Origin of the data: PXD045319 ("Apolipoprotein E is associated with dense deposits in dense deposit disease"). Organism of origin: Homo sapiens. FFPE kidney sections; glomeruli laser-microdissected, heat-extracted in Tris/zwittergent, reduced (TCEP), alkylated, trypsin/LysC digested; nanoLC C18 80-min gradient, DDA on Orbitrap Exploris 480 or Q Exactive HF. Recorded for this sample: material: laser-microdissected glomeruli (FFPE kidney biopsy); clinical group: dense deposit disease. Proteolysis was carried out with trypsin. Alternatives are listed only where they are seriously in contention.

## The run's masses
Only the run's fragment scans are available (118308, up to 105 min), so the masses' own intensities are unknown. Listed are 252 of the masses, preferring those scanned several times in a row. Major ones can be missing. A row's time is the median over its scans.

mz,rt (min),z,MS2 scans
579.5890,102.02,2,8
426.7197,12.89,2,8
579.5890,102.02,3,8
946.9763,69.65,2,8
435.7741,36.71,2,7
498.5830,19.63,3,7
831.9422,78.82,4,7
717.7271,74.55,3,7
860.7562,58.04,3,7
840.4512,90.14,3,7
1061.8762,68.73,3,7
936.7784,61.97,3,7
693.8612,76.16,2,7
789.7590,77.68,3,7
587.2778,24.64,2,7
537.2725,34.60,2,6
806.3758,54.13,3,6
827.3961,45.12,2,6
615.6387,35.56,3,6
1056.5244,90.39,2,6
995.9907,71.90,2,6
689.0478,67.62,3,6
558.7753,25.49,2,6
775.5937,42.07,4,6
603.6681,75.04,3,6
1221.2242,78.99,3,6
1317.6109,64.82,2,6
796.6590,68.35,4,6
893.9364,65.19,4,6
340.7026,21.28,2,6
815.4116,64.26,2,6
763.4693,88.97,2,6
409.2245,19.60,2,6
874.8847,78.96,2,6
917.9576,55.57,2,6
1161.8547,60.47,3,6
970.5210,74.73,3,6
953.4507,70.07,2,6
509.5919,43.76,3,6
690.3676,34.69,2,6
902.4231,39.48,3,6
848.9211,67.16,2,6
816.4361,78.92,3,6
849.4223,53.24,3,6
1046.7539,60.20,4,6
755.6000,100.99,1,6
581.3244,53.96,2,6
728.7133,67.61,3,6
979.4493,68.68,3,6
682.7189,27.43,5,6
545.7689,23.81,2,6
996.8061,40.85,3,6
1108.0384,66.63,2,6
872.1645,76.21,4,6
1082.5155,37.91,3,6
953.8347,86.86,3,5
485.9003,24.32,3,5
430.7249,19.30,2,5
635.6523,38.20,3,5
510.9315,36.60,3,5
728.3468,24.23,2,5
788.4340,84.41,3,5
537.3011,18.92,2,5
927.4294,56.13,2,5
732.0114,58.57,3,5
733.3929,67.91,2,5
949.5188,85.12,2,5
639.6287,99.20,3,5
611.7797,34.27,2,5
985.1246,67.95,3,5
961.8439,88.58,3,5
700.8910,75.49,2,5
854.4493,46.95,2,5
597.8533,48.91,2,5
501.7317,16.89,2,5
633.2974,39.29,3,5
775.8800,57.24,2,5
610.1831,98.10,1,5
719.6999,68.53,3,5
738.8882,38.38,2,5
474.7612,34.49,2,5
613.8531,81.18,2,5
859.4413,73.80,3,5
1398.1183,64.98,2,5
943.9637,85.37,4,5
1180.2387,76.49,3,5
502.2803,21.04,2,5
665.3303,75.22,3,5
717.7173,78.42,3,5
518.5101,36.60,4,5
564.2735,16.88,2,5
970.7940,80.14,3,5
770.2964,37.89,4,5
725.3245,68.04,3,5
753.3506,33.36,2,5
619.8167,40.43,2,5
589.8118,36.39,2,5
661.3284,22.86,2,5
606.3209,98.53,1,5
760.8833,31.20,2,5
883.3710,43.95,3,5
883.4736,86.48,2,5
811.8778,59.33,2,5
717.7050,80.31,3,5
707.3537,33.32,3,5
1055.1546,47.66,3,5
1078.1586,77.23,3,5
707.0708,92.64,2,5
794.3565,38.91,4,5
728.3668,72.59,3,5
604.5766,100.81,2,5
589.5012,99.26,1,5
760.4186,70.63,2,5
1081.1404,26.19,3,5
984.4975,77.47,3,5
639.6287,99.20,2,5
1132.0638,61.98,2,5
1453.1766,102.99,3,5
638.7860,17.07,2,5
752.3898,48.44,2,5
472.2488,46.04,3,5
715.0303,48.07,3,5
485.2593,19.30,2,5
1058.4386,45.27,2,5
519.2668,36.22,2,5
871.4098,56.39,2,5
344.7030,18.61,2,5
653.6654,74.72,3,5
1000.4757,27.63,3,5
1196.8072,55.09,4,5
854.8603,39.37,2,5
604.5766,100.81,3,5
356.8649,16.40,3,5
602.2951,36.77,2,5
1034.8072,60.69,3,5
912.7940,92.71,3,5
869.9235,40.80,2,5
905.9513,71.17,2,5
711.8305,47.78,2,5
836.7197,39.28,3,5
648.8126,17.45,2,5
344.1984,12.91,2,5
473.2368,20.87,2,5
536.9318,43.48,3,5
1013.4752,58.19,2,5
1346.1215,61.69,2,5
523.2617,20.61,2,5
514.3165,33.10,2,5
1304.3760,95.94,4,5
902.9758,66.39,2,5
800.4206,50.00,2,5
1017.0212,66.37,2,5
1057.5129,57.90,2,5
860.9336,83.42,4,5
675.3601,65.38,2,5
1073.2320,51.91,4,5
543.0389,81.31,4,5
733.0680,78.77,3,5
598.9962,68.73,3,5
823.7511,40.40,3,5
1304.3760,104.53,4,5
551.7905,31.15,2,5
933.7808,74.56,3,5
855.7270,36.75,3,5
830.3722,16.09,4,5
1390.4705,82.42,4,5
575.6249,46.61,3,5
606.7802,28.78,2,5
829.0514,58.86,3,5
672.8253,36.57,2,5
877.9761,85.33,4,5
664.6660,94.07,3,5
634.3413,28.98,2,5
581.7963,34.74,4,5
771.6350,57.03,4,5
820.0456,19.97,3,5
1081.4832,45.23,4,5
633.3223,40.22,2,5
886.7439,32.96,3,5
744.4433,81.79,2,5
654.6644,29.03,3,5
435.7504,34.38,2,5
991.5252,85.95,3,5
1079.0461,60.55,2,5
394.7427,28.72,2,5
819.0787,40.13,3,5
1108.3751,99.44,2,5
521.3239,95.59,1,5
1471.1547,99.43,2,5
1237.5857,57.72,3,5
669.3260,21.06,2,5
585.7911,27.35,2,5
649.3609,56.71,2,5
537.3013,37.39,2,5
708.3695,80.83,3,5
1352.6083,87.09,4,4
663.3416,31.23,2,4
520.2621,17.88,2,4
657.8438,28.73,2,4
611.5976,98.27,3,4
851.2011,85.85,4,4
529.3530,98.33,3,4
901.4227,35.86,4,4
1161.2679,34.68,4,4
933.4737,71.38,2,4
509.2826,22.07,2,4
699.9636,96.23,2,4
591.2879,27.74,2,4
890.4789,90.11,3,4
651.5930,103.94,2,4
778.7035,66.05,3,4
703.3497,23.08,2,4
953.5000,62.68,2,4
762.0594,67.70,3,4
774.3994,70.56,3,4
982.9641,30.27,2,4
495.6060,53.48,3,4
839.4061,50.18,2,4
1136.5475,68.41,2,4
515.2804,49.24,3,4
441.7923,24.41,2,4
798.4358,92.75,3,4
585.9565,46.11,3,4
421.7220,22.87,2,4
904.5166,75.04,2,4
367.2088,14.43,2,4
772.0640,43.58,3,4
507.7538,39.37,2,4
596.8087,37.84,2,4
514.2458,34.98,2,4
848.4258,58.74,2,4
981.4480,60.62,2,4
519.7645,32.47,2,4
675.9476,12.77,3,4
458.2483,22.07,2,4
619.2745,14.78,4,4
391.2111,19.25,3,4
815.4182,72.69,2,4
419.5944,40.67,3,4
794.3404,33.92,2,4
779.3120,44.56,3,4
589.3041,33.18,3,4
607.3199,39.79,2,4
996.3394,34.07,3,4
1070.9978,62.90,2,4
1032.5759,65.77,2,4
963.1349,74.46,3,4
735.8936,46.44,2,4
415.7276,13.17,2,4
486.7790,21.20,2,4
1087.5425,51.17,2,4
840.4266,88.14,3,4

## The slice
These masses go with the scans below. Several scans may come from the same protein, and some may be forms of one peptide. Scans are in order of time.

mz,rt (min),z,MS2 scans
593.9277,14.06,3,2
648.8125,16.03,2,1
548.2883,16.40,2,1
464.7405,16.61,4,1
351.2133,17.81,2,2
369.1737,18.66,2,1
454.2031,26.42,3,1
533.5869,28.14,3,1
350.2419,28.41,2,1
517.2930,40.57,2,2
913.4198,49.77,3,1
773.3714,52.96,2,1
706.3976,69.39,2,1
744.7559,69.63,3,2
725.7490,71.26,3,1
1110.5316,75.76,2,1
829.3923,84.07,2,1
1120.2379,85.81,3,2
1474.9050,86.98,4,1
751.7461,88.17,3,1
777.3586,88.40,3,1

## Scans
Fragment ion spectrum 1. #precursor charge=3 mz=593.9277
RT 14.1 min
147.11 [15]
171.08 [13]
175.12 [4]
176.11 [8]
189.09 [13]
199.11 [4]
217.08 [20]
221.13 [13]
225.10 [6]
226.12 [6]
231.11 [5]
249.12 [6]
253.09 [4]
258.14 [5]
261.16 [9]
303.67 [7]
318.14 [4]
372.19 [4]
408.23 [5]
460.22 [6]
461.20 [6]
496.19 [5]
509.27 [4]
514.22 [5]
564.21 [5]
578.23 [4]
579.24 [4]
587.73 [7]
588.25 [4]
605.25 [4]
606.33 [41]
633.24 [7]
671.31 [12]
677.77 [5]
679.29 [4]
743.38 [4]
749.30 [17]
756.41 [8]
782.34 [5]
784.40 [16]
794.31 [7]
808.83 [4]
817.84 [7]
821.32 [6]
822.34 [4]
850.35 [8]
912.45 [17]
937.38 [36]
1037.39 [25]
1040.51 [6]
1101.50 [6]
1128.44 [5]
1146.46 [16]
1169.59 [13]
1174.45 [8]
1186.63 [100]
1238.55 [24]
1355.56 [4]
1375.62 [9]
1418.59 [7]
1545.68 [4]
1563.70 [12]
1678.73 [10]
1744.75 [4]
Shortlist:
1. TDTSHHDQDHPTFNK	0.99
Source protein: Alpha-1-antitrypsin (SERPINA1, P01009)
Assignments: {"y_1": 147.11, "y_2": 261.16, "y_3": 408.23, "y_4": 509.27, "y_5": 606.33, "y_5(2+)": 303.67, "y_6": 743.38, "y_6(2+)": 372.19, "y_9": 1101.50, "y_10": 1238.55, "y_11": 1375.62, "y_13": 1563.70, "y_13(2+)": 782.34, "y_14": 1678.73, "b_2": 217.08, "b_7": 794.31, "b_9": 1037.39, "b_10": 1174.45, "b_10(2+)": 587.73, "y_13-H2O": 1545.68, "b_12-H2O(2+)": 677.77, "b_14-NH3(2+)": 808.83, "a_2": 189.09, "a_10": 1146.46, "p-NH3(3+)": 588.25, "int(PTFN)": 460.22}
Likely co-fragmented peptide: RAEENALQQK, charge 2, m/z 593.81; its peaks: b_6 671.31, b_7 784.40, b_8 912.45, b_9 1040.51

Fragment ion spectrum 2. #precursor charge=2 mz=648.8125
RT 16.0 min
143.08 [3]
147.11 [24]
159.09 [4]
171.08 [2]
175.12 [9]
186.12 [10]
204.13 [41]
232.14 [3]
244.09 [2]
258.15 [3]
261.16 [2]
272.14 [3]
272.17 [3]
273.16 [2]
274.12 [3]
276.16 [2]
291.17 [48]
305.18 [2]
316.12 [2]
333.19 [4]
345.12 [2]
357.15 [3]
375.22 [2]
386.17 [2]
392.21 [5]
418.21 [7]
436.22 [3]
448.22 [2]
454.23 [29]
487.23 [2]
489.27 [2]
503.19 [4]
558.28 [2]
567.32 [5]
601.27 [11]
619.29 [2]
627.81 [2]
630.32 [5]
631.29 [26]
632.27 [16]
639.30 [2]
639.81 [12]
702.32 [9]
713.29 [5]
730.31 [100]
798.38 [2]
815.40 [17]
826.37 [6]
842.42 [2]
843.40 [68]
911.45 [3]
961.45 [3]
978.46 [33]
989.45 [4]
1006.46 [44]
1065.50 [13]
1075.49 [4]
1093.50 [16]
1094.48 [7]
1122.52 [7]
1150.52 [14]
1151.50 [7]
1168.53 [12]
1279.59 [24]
Shortlist:
1. RDNTNEIYSGK	0.99
Source protein: Integrin beta-1 (ITGB1, P05556)
Assignments: {"y_1": 147.11, "y_2": 204.13, "y_3": 291.17, "y_4": 454.23, "y_5": 567.32, "y_8": 911.45, "b_2": 272.14, "b_3": 386.17, "b_4": 487.23, "b_5": 601.27, "b_6": 730.31, "b_7": 843.40, "b_8": 1006.46, "b_9": 1093.50, "b_10": 1150.52, "y_2-H2O": 186.12, "y_3-H2O": 273.16, "y_4-H2O": 436.22, "y_10-H2O": 1122.52, "b_6-NH3": 713.29, "b_6-NH3(2+)": 357.15, "b_7-NH3": 826.37, "b_9-H2O": 1075.49, "a_6": 702.32, "a_7": 815.40, "a_8": 978.46, "a_9": 1065.50, "p-H2O(2+)": 639.81, "int(NE)": 244.09}

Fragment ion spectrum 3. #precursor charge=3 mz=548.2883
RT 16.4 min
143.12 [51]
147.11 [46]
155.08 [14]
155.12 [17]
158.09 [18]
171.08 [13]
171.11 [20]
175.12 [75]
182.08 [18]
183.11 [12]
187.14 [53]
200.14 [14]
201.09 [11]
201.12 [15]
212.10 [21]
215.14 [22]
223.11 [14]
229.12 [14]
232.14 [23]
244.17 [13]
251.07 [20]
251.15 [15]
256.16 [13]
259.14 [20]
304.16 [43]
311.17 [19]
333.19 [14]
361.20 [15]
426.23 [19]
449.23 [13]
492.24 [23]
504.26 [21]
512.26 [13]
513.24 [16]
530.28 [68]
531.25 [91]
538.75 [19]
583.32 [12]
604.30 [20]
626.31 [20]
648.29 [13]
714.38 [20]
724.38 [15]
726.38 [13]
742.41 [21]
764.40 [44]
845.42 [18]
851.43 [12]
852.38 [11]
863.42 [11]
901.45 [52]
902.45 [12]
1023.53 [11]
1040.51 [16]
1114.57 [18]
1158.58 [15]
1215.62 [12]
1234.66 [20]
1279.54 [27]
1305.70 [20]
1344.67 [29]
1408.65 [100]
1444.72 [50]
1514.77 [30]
Shortlist:
1. KAVETAAAHGSKPNVY	0.99
Source protein: Protein-glutamine gamma-glutamyltransferase K (TGM1, P22735)
Assignments: {"y_1": 182.08, "y_4": 492.24, "y_7": 764.40, "y_8": 901.45, "y_11": 1114.57, "y_12": 1215.62, "y_13": 1344.67, "y_15": 1514.77, "b_2": 200.14, "b_8": 742.41, "b_11": 1023.53, "b_11(2+)": 512.26, "b_2-NH3": 183.11, "b_6-NH3": 583.32}

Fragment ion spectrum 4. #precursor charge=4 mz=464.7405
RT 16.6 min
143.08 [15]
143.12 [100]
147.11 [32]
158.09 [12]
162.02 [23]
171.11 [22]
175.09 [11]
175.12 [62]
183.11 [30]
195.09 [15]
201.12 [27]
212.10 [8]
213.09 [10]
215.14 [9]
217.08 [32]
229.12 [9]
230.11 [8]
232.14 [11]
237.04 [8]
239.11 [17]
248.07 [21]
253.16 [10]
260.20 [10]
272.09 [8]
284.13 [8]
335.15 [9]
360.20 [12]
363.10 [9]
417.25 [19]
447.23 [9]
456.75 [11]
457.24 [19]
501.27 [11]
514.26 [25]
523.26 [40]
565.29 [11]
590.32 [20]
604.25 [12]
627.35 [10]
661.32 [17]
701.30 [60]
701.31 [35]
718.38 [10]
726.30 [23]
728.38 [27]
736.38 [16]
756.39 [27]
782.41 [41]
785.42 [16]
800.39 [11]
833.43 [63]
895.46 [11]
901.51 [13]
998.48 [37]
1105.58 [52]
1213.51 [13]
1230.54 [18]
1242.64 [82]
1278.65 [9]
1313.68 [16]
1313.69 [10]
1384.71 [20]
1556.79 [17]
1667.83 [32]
Shortlist:
1. AVETAAAHGSKPNVYANR	0.99
Source protein: Protein-glutamine gamma-glutamyltransferase K (TGM1, P22735)
Assignments: {"y_1": 175.12, "y_3": 360.20, "y_4": 523.26, "y_6": 736.38, "y_7": 833.43, "y_10": 1105.58, "y_11": 1242.64, "y_12": 1313.68, "y_13": 1384.71, "y_14(2+)": 728.38, "y_15": 1556.79, "b_2": 171.11, "y_1-NH3": 158.09, "y_16-H2O": 1667.83, "a_2": 143.12, "int(AA)": 143.08, "int(HG)": 195.09, "int(VE-CO)": 201.12, "int(PN)": 212.10, "int(VE)": 229.12}

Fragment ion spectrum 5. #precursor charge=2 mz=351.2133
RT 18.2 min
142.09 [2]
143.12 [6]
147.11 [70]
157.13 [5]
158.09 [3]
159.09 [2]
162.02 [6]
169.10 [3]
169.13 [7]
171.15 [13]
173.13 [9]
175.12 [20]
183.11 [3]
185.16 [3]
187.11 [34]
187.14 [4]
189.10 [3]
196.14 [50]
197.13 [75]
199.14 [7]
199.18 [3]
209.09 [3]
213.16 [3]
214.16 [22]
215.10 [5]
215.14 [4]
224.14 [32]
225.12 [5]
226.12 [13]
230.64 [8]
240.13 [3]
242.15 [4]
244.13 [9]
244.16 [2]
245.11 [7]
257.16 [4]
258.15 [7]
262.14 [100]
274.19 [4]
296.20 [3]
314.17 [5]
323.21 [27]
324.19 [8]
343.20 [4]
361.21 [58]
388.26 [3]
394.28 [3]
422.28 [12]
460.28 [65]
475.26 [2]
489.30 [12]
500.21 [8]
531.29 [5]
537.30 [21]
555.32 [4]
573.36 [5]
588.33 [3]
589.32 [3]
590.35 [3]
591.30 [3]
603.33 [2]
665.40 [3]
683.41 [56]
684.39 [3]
Shortlist:
1. LGAVVDK	0.95
Source protein: Huntingtin-interacting protein 1-related protein (HIP1R, O75146)
Assignments: {"y_1": 147.11, "y_2": 262.14, "y_3": 361.21, "y_4": 460.28, "y_4(2+)": 230.64, "y_6": 588.33, "b_3": 242.15, "b_6": 555.32, "y_2-H2O": 244.13, "y_2-NH3": 245.11, "y_3-H2O": 343.20, "b_3-H2O": 224.14, "b_4-H2O": 323.21, "b_5-H2O": 422.28, "b_6-H2O": 537.30, "a_2": 143.12, "a_3": 214.16, "int(VV-CO)": 171.15, "int(VD-CO)": 187.11, "int(VV)": 199.14, "int(VD)": 215.10, "int(VVD)": 314.17}

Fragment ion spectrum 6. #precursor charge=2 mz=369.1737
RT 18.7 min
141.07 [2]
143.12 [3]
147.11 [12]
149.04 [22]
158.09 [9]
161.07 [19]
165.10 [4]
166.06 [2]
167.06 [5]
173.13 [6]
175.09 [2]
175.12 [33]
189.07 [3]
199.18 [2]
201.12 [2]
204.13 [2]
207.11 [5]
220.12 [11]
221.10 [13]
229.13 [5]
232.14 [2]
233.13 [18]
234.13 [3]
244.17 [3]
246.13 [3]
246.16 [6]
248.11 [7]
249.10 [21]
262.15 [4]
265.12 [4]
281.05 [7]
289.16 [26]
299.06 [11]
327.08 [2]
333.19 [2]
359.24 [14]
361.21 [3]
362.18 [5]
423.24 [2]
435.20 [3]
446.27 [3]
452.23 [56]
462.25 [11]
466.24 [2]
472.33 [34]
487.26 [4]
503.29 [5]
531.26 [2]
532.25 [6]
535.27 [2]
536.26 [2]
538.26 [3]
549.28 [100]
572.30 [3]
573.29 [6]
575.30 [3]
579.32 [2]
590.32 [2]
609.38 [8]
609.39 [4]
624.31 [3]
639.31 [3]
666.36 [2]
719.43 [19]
Shortlist:
1. GMPYGGR	0.99
Source protein: Protein-glutamine gamma-glutamyltransferase K (TGM1, P22735)
Assignments: {"y_1": 175.12, "y_2": 232.14, "y_3": 289.16, "y_4": 452.23, "y_5": 549.28, "b_2": 189.07, "y_1-NH3": 158.09, "y_4-NH3": 435.20, "y_5-NH3": 532.25, "a_2": 161.07}

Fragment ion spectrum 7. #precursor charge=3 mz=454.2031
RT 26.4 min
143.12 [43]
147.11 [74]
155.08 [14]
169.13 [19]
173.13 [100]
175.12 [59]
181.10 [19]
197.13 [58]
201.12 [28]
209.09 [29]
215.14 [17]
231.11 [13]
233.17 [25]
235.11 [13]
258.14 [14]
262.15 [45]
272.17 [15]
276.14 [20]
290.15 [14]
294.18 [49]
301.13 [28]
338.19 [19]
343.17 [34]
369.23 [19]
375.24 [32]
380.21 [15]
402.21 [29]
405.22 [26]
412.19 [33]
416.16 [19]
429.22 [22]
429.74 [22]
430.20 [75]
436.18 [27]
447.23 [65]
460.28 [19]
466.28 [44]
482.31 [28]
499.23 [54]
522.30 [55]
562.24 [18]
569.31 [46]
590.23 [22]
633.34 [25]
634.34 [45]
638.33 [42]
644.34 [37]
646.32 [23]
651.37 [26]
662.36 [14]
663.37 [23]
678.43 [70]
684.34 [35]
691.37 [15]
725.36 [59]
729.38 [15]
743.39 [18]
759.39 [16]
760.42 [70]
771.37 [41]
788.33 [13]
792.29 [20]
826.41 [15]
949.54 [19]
Shortlist:
1. REGSC(cam)SDFQFK	0.99
Source protein: Protein POF1B (POF1B, Q8WVV4)
Assignments: {"y_1": 147.11, "y_2": 294.18, "y_4": 569.31, "y_5": 684.34, "y_6": 771.37, "b_3": 343.17, "b_4": 430.20, "b_5": 590.23, "b_7": 792.29, "y_3-NH3": 405.22, "b_4-H2O": 412.19, "a_4": 402.21, "a_5": 562.24}

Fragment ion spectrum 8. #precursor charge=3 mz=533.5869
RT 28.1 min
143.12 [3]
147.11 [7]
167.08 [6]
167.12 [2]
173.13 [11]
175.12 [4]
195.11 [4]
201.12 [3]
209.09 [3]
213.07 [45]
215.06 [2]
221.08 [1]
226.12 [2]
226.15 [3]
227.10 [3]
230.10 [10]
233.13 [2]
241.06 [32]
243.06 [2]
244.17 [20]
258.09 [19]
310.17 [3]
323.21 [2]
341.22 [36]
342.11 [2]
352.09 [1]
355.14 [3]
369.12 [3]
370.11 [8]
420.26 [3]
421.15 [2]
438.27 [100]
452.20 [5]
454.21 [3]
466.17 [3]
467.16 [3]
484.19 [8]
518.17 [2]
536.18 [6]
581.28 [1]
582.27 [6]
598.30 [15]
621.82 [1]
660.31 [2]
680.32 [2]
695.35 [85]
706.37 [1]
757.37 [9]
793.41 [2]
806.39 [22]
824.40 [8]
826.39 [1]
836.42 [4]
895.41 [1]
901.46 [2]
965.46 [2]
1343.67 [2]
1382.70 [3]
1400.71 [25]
Shortlist:
1. C(cam)PPVQPYPPC(cam)QQK	0.90
Source protein: Small proline-rich protein 2G (SPRR2G, Q9BYE4)
Assignments: {"y_1": 147.11, "y_5": 660.31, "y_6": 757.37, "b_2": 258.09, "b_3": 355.14, "b_4": 454.21, "b_5": 582.27, "a_2": 230.10}

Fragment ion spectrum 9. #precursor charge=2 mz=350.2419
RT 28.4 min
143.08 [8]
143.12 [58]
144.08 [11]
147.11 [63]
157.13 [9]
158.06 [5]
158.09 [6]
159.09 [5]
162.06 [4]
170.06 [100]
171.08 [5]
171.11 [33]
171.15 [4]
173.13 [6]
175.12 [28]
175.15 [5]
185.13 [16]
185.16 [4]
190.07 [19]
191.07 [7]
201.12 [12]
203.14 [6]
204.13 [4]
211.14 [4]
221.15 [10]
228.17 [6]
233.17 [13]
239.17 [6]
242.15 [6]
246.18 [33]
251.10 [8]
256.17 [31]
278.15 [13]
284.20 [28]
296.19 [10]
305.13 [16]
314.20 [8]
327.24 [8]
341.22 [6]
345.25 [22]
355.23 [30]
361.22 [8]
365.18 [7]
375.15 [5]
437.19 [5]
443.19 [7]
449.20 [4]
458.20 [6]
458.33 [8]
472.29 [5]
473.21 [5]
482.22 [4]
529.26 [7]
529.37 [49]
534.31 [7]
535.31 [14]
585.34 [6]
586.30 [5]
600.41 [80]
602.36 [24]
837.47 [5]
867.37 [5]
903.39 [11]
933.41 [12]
Shortlist:
1. VAAIVVK	0.99
Source protein: Tight junction protein 2 (TJP2, Q9UDY2)
Assignments: {"y_1": 147.11, "y_2": 246.18, "y_3": 345.25, "y_4": 458.33, "y_5": 529.37, "y_6": 600.41, "b_2": 171.11, "b_3": 242.15, "b_4": 355.23, "y_2-H2O": 228.17, "y_3-H2O": 327.24, "a_2": 143.12, "int(AI-CO)": 157.13, "int(AI)": 185.13, "int(AAI)": 256.17, "int(AIV)": 284.20}

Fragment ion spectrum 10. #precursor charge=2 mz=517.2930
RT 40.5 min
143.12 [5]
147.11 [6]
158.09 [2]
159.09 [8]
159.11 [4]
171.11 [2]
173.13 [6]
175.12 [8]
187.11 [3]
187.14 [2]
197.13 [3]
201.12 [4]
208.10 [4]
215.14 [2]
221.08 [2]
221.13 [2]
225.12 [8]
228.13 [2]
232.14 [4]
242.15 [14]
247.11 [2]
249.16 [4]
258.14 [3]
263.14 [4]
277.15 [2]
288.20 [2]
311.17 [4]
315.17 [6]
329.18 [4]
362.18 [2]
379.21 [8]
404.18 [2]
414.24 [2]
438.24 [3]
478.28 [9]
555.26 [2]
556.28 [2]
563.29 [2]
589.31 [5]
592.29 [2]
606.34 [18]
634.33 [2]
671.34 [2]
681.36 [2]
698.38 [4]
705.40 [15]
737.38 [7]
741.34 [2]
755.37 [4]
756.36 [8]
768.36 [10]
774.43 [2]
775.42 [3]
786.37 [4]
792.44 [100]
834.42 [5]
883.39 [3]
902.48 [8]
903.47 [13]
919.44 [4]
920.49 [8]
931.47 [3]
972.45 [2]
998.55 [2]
Shortlist:
1. LQSVQVFGR	0.99
Source protein: Small ribosomal subunit protein uS9 (RPS16, P62249)
Assignments: {"y_1": 175.12, "y_2": 232.14, "y_3": 379.21, "y_4": 478.28, "y_5": 606.34, "y_6": 705.40, "y_7": 792.44, "y_8": 920.49, "b_2": 242.15, "b_3": 329.18, "y_1-NH3": 158.09, "y_3-NH3": 362.18, "y_5-NH3": 589.31, "y_7-H2O": 774.43, "y_7-NH3": 775.42, "y_8-H2O": 902.48, "y_8-NH3": 903.47, "b_2-NH3": 225.12, "b_3-H2O": 311.17, "int(SV-CO)": 159.11, "int(SV)": 187.11, "int(VQ)": 228.13, "int(QSV)": 315.17}

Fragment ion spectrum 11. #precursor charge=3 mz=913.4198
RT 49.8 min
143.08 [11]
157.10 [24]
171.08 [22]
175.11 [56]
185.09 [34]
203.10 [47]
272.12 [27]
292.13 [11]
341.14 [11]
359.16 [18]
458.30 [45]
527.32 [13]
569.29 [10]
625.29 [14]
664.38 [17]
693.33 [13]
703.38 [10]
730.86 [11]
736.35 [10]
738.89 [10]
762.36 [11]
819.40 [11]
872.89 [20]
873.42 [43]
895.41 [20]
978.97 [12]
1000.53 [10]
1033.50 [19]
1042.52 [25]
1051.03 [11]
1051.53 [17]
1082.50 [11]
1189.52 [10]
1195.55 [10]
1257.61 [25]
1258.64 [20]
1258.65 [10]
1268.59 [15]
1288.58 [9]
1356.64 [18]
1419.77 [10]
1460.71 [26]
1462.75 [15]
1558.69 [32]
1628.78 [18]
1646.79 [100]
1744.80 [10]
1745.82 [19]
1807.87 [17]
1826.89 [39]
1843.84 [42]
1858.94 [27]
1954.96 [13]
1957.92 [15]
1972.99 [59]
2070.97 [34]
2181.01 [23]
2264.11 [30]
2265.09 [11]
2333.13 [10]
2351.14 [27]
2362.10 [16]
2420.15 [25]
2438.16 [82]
Shortlist:
1. TTSSYQNLVWSDHSQELHS(ph)PTLK	0.98
Source protein: Protein POF1B (POF1B, Q8WVV4)
Assignments: {"y_4": 458.30, "y_5": 625.29, "y_6": 762.36, "y_11": 1356.64, "y_12(2+)": 736.35, "y_13": 1558.69, "y_14": 1744.80, "y_14(2+)": 872.89, "y_15": 1843.84, "y_16(2+)": 978.97, "y_17": 2070.97, "y_19": 2362.10, "y_21(2+)": 1268.59, "b_2": 203.10, "b_8": 895.41, "b_20(2+)": 1189.52, "y_5-H3PO4": 527.32, "y_6-H3PO4": 664.38, "y_11-H3PO4": 1258.65, "y_13-H3PO4": 1460.71, "y_13-H3PO4(2+)": 730.86, "y_14-H3PO4": 1646.79, "y_16-H3PO4": 1858.94, "y_17-H3PO4": 1972.99, "y_18-H2O": 2181.01, "y_18-H3PO4(2+)": 1051.03, "y_19-H3PO4": 2264.11, "y_20-H3PO4": 2351.14, "y_21-H3PO4": 2438.16, "b_2-H2O": 185.09, "b_3-H2O": 272.12, "b_4-H2O": 359.16, "a_2": 175.11, "int(YQ)": 292.13}

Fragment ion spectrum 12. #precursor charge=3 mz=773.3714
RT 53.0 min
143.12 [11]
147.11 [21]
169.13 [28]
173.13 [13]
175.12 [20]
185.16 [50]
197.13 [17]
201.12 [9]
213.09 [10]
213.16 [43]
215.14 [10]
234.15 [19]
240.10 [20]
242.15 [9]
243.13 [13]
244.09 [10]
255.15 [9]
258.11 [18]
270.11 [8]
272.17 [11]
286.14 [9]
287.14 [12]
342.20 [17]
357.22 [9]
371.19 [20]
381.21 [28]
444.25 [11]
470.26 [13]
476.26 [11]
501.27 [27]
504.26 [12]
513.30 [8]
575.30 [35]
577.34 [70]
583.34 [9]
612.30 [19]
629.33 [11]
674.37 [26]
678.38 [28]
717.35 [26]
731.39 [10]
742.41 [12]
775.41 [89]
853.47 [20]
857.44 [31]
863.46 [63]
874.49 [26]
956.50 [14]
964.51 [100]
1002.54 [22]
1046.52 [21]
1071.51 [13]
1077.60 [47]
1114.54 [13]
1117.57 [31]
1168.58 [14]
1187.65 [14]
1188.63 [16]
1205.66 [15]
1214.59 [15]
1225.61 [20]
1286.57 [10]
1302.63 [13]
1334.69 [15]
Shortlist:
1. RQECSIPVCGQDQVTVAMTPR	0.99
Source protein: Prothrombin (F2, P00734)
Assignments: {"y_1": 175.12, "y_2": 272.17, "y_4": 504.26, "y_5": 575.30, "y_6": 674.37, "y_7": 775.41, "y_8": 874.49, "y_9": 1002.54, "y_10": 1117.57, "y_2-NH3": 255.15}

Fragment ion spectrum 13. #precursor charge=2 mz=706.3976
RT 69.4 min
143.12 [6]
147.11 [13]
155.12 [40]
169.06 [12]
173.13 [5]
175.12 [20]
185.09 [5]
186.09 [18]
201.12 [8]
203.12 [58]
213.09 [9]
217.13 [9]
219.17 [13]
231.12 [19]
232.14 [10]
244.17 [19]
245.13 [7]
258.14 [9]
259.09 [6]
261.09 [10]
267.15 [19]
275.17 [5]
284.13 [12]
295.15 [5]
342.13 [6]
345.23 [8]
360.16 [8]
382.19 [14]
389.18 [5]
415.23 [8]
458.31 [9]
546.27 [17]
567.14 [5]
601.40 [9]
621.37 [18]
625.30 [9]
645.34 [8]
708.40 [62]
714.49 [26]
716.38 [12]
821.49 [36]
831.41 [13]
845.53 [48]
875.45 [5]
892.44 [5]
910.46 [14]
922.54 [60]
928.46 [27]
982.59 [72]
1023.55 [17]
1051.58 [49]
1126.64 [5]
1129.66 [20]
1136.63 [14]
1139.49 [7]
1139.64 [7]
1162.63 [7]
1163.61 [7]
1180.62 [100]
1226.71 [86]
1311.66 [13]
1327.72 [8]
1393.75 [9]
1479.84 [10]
Shortlist:
1. GQPFHMLLLLSR	0.99
Source protein: Protein-glutamine gamma-glutamyltransferase K (TGM1, P22735)
Assignments: {"y_1": 175.12, "y_5": 601.40, "y_6": 714.49, "y_7": 845.53, "y_8": 982.59, "y_9": 1129.66, "y_10": 1226.71, "b_2": 186.09, "y_2-NH3": 245.13, "b_2-NH3": 169.06, "int(PFH)": 382.19}
Likely co-fragmented peptide: VMEETLSYLLGR, charge 2, m/z 705.87; its peaks: b_2 231.12, y_2 232.14, y_3 345.23, y_4 458.31, y_5 621.37, y_6 708.40, y_7 821.49, y_8 922.54, y_9 1051.58, y_10 1180.62, y_11 1311.66

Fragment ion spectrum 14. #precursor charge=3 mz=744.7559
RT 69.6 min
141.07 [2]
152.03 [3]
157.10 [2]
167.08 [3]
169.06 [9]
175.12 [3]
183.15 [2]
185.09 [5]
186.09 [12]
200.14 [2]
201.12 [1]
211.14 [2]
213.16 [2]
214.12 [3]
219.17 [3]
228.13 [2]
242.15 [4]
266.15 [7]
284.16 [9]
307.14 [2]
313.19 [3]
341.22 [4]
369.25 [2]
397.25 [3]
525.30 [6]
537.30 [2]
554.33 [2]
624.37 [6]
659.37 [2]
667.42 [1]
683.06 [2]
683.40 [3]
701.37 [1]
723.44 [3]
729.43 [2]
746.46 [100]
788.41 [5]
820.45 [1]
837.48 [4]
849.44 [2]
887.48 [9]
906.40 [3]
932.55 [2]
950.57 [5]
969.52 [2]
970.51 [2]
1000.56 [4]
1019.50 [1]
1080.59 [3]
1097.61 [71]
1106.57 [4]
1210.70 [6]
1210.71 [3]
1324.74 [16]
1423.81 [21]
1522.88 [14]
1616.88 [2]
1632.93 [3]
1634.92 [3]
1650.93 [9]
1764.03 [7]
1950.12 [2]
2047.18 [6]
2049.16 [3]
Shortlist:
1. GQPSVLQVVNLPIVERPVC(cam)K	0.99
Source protein: Prothrombin (F2, P00734)
Assignments: {"y_2": 307.14, "y_5": 659.37, "y_6": 788.41, "y_7": 887.48, "y_8": 1000.56, "y_9": 1097.61, "y_10": 1210.70, "y_11": 1324.74, "y_12": 1423.81, "y_13": 1522.88, "y_14": 1650.93, "y_15": 1764.03, "y_17": 1950.12, "y_18": 2047.18, "y_18(3+)": 683.06, "b_2": 186.09, "y_9-NH3": 1080.59, "y_14-H2O": 1632.93, "b_2-NH3": 169.06, "int(PS-CO)": 157.10, "int(PS-H2O)": 167.08, "int(LP-CO)": 183.15, "int(PS)": 185.09, "int(QV-CO)": 200.14, "int(LP)": 211.14, "int(VL)": 213.16, "int(VN)": 214.12, "int(QV)": 228.13, "int(LQ)": 242.15, "int(PSV-H2O)": 266.15, "int(PSV)": 284.16, "int(VVN)": 313.19, "int(VLQ)": 341.22, "int(PSVL)": 397.25, "int(PSVLQ)": 525.30, "int(PSVLQV)": 624.37, "y_18(3+) M+1": 683.40}

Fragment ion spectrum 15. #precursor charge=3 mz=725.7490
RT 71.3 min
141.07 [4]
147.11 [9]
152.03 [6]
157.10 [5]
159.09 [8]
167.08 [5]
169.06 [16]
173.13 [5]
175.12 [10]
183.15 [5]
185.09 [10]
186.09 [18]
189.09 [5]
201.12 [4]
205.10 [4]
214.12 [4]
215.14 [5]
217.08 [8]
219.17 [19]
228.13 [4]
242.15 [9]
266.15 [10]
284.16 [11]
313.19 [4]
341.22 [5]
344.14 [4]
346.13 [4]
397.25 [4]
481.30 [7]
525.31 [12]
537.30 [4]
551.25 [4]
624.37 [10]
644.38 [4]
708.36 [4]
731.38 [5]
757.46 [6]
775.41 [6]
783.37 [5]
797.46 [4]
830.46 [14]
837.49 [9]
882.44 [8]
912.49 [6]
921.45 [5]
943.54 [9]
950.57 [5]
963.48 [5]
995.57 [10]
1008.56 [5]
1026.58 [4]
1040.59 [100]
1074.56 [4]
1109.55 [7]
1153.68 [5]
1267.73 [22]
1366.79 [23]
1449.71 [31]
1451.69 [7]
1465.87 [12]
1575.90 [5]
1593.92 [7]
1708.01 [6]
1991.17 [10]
Against scan 14, the neutral mass is about 57.02 Da lighter. The peaks in common include scan 14's b_2. Moved by the same mass: that scan's y_6 to 731.38, y_7 to 830.46, y_8 to 943.54, y_9 to 1040.59, y_10 to 1153.68.
Shortlist:
1. GQPSVLQVVNLPIVERPVCK	0.99
Source protein: Prothrombin (F2, P00734)
Assignments: {"y_1": 147.11, "y_6": 731.38, "y_7": 830.46, "y_8": 943.54, "y_9": 1040.59, "y_10": 1153.68, "y_11": 1267.73, "y_12": 1366.79, "y_13": 1465.87, "y_14": 1593.92, "y_14(2+)": 797.46, "b_2": 186.09, "y_14-H2O": 1575.90, "b_2-NH3": 169.06, "int(PS-CO)": 157.10, "int(PS-H2O)": 167.08, "int(PS)": 185.09, "int(VN)": 214.12, "int(QV)": 228.13, "int(LQ)": 242.15, "int(PSV-H2O)": 266.15, "int(PSV)": 284.16, "int(VVN)": 313.19, "int(VLQ)": 341.22, "int(PSVL)": 397.25, "int(PSVLQ)": 525.31, "int(PSVLQV)": 624.37}

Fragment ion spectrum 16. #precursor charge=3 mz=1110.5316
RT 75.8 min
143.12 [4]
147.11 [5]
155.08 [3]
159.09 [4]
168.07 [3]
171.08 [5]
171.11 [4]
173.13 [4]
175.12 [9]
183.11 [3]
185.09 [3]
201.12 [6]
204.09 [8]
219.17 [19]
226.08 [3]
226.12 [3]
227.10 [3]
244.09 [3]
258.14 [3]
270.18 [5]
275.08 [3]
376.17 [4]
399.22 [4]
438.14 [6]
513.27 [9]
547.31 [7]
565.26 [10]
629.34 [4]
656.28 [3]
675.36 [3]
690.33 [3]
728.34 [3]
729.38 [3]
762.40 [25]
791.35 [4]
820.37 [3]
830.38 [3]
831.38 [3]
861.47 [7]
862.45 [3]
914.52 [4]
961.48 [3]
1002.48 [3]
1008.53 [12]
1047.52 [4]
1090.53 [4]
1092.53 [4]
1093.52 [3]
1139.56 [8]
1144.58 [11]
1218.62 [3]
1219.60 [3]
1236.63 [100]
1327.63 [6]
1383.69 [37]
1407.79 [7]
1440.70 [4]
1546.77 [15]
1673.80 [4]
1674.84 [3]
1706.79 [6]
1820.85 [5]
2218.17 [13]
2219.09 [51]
Shortlist:
1. DFFDAEIKKLGVENC(cam)YFP(ox)MFVSQSALEK at M+1	0.25
2. DFFDAEIKKLGVEN(deam)C(cam)YFPM(ox)FVSQSALEK	0.20
3. DFFDAEIKKLGVENC(cam)YFPM(ox)FVSQSALEK at M+1	0.20
4. something else	0.35
Source protein: Bifunctional glutamate/proline--tRNA ligase (EPRS1, P07814), if the peptide is right
Assignments (top candidate): {"y_1": 147.11, "y_5": 547.31, "y_6": 675.36, "y_7": 762.40, "y_8": 861.47, "y_9": 1008.53, "y_10": 1139.56, "b_22(2+)": 1327.63, "y_2-H2O": 258.14}

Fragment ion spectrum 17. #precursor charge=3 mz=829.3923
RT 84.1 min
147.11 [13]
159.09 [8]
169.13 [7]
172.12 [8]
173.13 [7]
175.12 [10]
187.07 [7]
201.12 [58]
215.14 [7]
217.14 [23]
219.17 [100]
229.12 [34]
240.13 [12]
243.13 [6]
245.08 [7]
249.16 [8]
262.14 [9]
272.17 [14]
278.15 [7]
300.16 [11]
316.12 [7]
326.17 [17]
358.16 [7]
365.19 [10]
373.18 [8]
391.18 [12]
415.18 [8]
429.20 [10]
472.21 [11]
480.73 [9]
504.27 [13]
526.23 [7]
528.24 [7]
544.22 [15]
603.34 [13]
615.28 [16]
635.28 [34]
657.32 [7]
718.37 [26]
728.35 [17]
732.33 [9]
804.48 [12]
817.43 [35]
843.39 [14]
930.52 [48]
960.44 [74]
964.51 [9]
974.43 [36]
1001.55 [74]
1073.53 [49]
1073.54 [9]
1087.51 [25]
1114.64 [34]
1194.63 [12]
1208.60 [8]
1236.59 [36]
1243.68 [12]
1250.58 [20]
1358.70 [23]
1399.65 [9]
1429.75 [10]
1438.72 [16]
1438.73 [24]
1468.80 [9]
Shortlist:
1. RAEDYPIDLYYLMDLSYSMK	0.99
Source protein: Integrin beta-1 (ITGB1, P05556)
Assignments: {"y_1": 147.11, "y_2": 278.15, "y_3": 365.19, "y_4": 528.24, "y_5": 615.28, "y_7": 843.39, "y_8": 974.43, "y_9": 1087.51, "y_10": 1250.58, "b_4": 472.21, "b_5": 635.28, "b_6": 732.33, "b_8": 960.44, "b_8(2+)": 480.73, "b_9": 1073.53, "b_10": 1236.59, "b_11": 1399.65, "b_6-NH3(2+)": 358.16, "a_10": 1208.60, "int(AED)": 316.12, "int(PID)": 326.17}

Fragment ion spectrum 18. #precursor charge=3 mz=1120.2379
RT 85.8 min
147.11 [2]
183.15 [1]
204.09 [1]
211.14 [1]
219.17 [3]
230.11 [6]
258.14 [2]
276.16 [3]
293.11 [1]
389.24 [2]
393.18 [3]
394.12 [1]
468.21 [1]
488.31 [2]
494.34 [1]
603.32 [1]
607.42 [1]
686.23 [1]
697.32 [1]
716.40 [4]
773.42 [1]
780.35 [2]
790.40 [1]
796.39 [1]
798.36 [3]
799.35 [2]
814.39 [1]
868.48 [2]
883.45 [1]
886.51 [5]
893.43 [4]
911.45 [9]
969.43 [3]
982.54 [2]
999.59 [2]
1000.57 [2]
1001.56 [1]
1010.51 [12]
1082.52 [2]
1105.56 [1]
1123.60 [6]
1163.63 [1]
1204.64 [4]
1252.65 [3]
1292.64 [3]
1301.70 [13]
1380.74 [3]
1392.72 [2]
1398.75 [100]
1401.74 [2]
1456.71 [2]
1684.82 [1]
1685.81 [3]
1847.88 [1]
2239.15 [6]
Shortlist:
1. TQYPILGLLYDDYEYIPPGSETQTIVIEK	0.99
Source protein: Protein POF1B (POF1B, Q8WVV4)
Assignments: {"y_1": 147.11, "y_2": 276.16, "y_3": 389.24, "y_4": 488.31, "y_11": 1204.64, "y_12": 1301.70, "y_13": 1398.75, "b_2": 230.11, "b_3": 393.18, "b_5": 603.32, "b_6": 716.40, "b_7": 773.42, "b_8": 886.51, "b_9": 999.59, "b_12": 1392.72, "b_14": 1684.82, "b_15": 1847.88, "y_2-H2O": 258.14, "y_13-H2O": 1380.74, "int(PI-CO)": 183.15, "int(PI)": 211.14, "int(YE)": 293.11, "int(YDD)": 394.12, "int(PPGSE)": 468.21, "int(PILGL)": 494.34, "int(PILGLL)": 607.42}

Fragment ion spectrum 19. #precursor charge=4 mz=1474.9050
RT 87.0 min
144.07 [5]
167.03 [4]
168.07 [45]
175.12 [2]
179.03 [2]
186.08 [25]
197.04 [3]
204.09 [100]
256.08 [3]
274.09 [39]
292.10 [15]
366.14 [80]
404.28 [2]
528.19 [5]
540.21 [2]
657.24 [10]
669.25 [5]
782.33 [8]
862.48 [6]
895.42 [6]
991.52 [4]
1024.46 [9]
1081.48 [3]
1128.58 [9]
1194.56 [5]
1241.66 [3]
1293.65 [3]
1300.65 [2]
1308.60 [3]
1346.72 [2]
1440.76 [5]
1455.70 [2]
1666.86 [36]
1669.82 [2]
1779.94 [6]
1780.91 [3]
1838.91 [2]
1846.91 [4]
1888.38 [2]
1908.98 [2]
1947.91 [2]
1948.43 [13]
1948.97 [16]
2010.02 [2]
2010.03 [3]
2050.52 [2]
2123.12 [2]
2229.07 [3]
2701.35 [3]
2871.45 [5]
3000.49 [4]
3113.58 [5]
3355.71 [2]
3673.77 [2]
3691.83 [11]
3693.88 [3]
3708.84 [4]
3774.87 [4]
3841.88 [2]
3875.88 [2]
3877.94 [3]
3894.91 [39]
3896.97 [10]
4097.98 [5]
Shortlist:
1. ADTHDEILEGLNFN(HexNAc4Hex5NeuAc2)LTEIPEAQIHEGFQELLR	0.90
Source protein: Alpha-1-antitrypsin (SERPINA1, P01009)
Assignments: {"y_1": 175.12, "y_7": 862.48, "y_8": 991.52, "y_9": 1128.58, "y_10": 1241.66, "y_12": 1440.76, "y_14": 1666.86, "y_15": 1779.94, "y_16": 1908.98, "y_17": 2010.03, "y_18": 2123.12, "b_5": 540.21, "b_6": 669.25, "b_7": 782.33, "b_8": 895.42, "b_9": 1024.46, "b_10": 1081.48, "b_11": 1194.56, "b_12": 1308.60, "HexNAc fragment": 144.07, "HexNAc-2H2O": 168.07, "HexNAc-H2O": 186.08, "HexNAc": 204.09, "NeuAc-H2O": 274.09, "NeuAc": 292.10, "HexHexNAc": 366.14, "Hex2HexNAc": 528.19, "HexHexNAcNeuAc": 657.24, "Y0": 3691.83, "Y1": 3894.91, "Y2": 4097.98}

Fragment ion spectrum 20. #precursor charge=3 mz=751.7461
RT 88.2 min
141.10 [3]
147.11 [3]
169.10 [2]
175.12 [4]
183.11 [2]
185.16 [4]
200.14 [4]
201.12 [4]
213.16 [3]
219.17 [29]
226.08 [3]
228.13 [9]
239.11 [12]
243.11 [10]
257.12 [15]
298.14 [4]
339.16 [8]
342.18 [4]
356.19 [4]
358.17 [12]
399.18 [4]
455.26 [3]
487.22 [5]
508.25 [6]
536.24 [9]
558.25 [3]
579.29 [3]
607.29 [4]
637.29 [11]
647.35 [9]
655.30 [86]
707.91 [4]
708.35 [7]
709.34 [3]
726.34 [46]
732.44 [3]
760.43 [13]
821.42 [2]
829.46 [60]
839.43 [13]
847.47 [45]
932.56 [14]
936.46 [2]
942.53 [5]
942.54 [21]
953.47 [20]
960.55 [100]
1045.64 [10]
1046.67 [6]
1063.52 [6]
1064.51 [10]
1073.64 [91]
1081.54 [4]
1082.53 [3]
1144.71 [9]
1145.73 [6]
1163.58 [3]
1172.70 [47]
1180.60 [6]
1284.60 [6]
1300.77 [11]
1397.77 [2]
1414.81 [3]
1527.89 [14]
Shortlist:
1. RLETFLSLLVQNLAPAETHT	0.99
Source protein: Inositol polyphosphate 1-phosphatase (INPP1, P49441)
Assignments: {"y_2": 257.12, "y_3": 358.17, "y_4": 487.22, "y_5": 558.25, "y_6": 655.30, "y_7": 726.34, "y_8": 839.43, "y_9": 953.47, "y_11": 1180.60, "b_5": 647.35, "b_6": 760.43, "b_7": 847.47, "b_8": 960.55, "b_9": 1073.64, "b_10": 1172.70, "b_11": 1300.77, "b_12": 1414.81, "b_12(2+)": 707.91, "b_13": 1527.89, "y_2-H2O": 239.11, "y_6-H2O": 637.29, "y_8-H2O": 821.42, "y_10-H2O": 1063.52, "y_10-NH3": 1064.51, "y_11-NH3": 1163.58, "b_7-H2O": 829.46, "b_8-H2O": 942.54, "a_6": 732.44, "a_8": 932.56, "a_9": 1045.64, "a_10": 1144.71, "int(AP-CO)": 141.10, "int(AP)": 169.10, "int(LS-H2O)": 183.11, "int(LV-CO)": 185.16, "int(VQ-CO)": 200.14, "int(LS)": 201.12, "int(LV)": 213.16, "int(VQ)": 228.13, "int(QN)": 243.11, "int(PAE)": 298.14, "int(VQN)": 342.18, "int(QNL)": 356.19, "int(LVQN)": 455.26, "int(PAETH)": 536.24}

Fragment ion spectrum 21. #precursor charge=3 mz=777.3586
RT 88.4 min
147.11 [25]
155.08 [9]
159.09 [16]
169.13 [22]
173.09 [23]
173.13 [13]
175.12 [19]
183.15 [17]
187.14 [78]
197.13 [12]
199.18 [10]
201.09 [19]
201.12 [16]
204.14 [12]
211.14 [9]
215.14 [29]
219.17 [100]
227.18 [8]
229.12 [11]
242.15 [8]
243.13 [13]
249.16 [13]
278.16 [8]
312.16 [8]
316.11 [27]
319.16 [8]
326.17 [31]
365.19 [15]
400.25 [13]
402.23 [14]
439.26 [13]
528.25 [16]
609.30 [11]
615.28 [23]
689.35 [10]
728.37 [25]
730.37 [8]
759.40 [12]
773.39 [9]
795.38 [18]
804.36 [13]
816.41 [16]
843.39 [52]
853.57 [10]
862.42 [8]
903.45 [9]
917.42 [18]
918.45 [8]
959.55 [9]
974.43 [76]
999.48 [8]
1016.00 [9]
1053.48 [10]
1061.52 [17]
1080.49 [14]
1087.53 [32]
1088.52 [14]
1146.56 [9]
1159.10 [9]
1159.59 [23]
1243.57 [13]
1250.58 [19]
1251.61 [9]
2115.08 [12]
Against scan 17, this peptide measures about 156.10 Da lighter. Shared peaks include that scan's y_2, y_3, y_4, y_5, y_7, y_8, y_9 and y_10. Shifted by that mass: scan 17's b_4 to 316.11 (b_3 here), b_9 to 917.42 (b_8 here), b_10 to 1080.49 (b_9 here), b_11 to 1243.57 (b_10 here).
Shortlist:
1. AEDYPIDLYYLMDLSYSMK	0.99
Source protein: Integrin beta-1 (ITGB1, P05556)
Assignments: {"y_1": 147.11, "y_2": 278.16, "y_3": 365.19, "y_4": 528.25, "y_5": 615.28, "y_6": 728.37, "y_7": 843.39, "y_8": 974.43, "y_9": 1087.53, "y_10": 1250.58, "b_2": 201.09, "b_3": 316.11, "b_8": 917.42, "b_9": 1080.49, "b_10": 1243.57, "y_16-NH3(2+)": 999.48, "a_2": 173.09, "int(PID)": 326.17, "int(PIDL)": 439.26}

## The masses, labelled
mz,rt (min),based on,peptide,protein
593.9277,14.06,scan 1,TDTSHHDQDHPTFNK,SERPINA1
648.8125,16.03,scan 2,RDNTNEIYSGK,ITGB1
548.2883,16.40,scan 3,KAVETAAAHGSKPNVY,TGM1
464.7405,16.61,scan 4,AVETAAAHGSKPNVYANR,TGM1
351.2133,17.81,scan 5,LGAVVDK,HIP1R
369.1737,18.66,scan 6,GMPYGGR,TGM1
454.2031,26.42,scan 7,REGSC(cam)SDFQFK,POF1B
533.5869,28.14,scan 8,C(cam)PPVQPYPPC(cam)QQK,SPRR2G
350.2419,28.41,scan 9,VAAIVVK,TJP2
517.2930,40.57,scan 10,LQSVQVFGR,RPS16
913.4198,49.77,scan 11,TTSSYQNLVWSDHSQELHS(ph)PTLK,POF1B
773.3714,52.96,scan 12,RQECSIPVCGQDQVTVAMTPR,F2
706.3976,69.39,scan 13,GQPFHMLLLLSR,TGM1
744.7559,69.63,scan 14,GQPSVLQVVNLPIVERPVC(cam)K,F2
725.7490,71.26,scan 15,GQPSVLQVVNLPIVERPVCK,F2
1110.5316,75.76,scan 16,DFFDAEIKKLGVENC(cam)YFP(ox)MFVSQSALEK at M+1 (only a guess),"EPRS1, if the peptide is right"
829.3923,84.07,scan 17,RAEDYPIDLYYLMDLSYSMK,ITGB1
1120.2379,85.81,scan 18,TQYPILGLLYDDYEYIPPGSETQTIVIEK,POF1B
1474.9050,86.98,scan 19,ADTHDEILEGLNFN(HexNAc4Hex5NeuAc2)LTEIPEAQIHEGFQELLR,SERPINA1
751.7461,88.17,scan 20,RLETFLSLLVQNLAPAETHT,INPP1
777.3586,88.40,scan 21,AEDYPIDLYYLMDLSYSMK,ITGB1

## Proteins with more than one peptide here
- Scans 1 and 19: 2 peptides of Alpha-1-antitrypsin (SERPINA1, P01009). These scans cover residues 35-49 and 94-125 of its 418 residues.
- Scans 2, 17 and 21: 3 peptides of Integrin beta-1 (ITGB1, P05556). These scans cover residues 137-156 and 541-551 of its 798 residues.
- Scans 3, 4, 6 and 13: 4 peptides of Protein-glutamine gamma-glutamyltransferase K (TGM1, P22735). These scans cover residues 144-155, 309-315 and 555-573 of its 817 residues.
- Scans 7, 11 and 18: 3 peptides of Protein POF1B (POF1B, Q8WVV4). These scans cover residues 80-102, 492-502 and 553-581 of its 589 residues.
- Scans 12, 14 and 15: 2 peptides of Prothrombin (F2, P00734). These scans cover residues 178-198 and 518-537 of its 622 residues.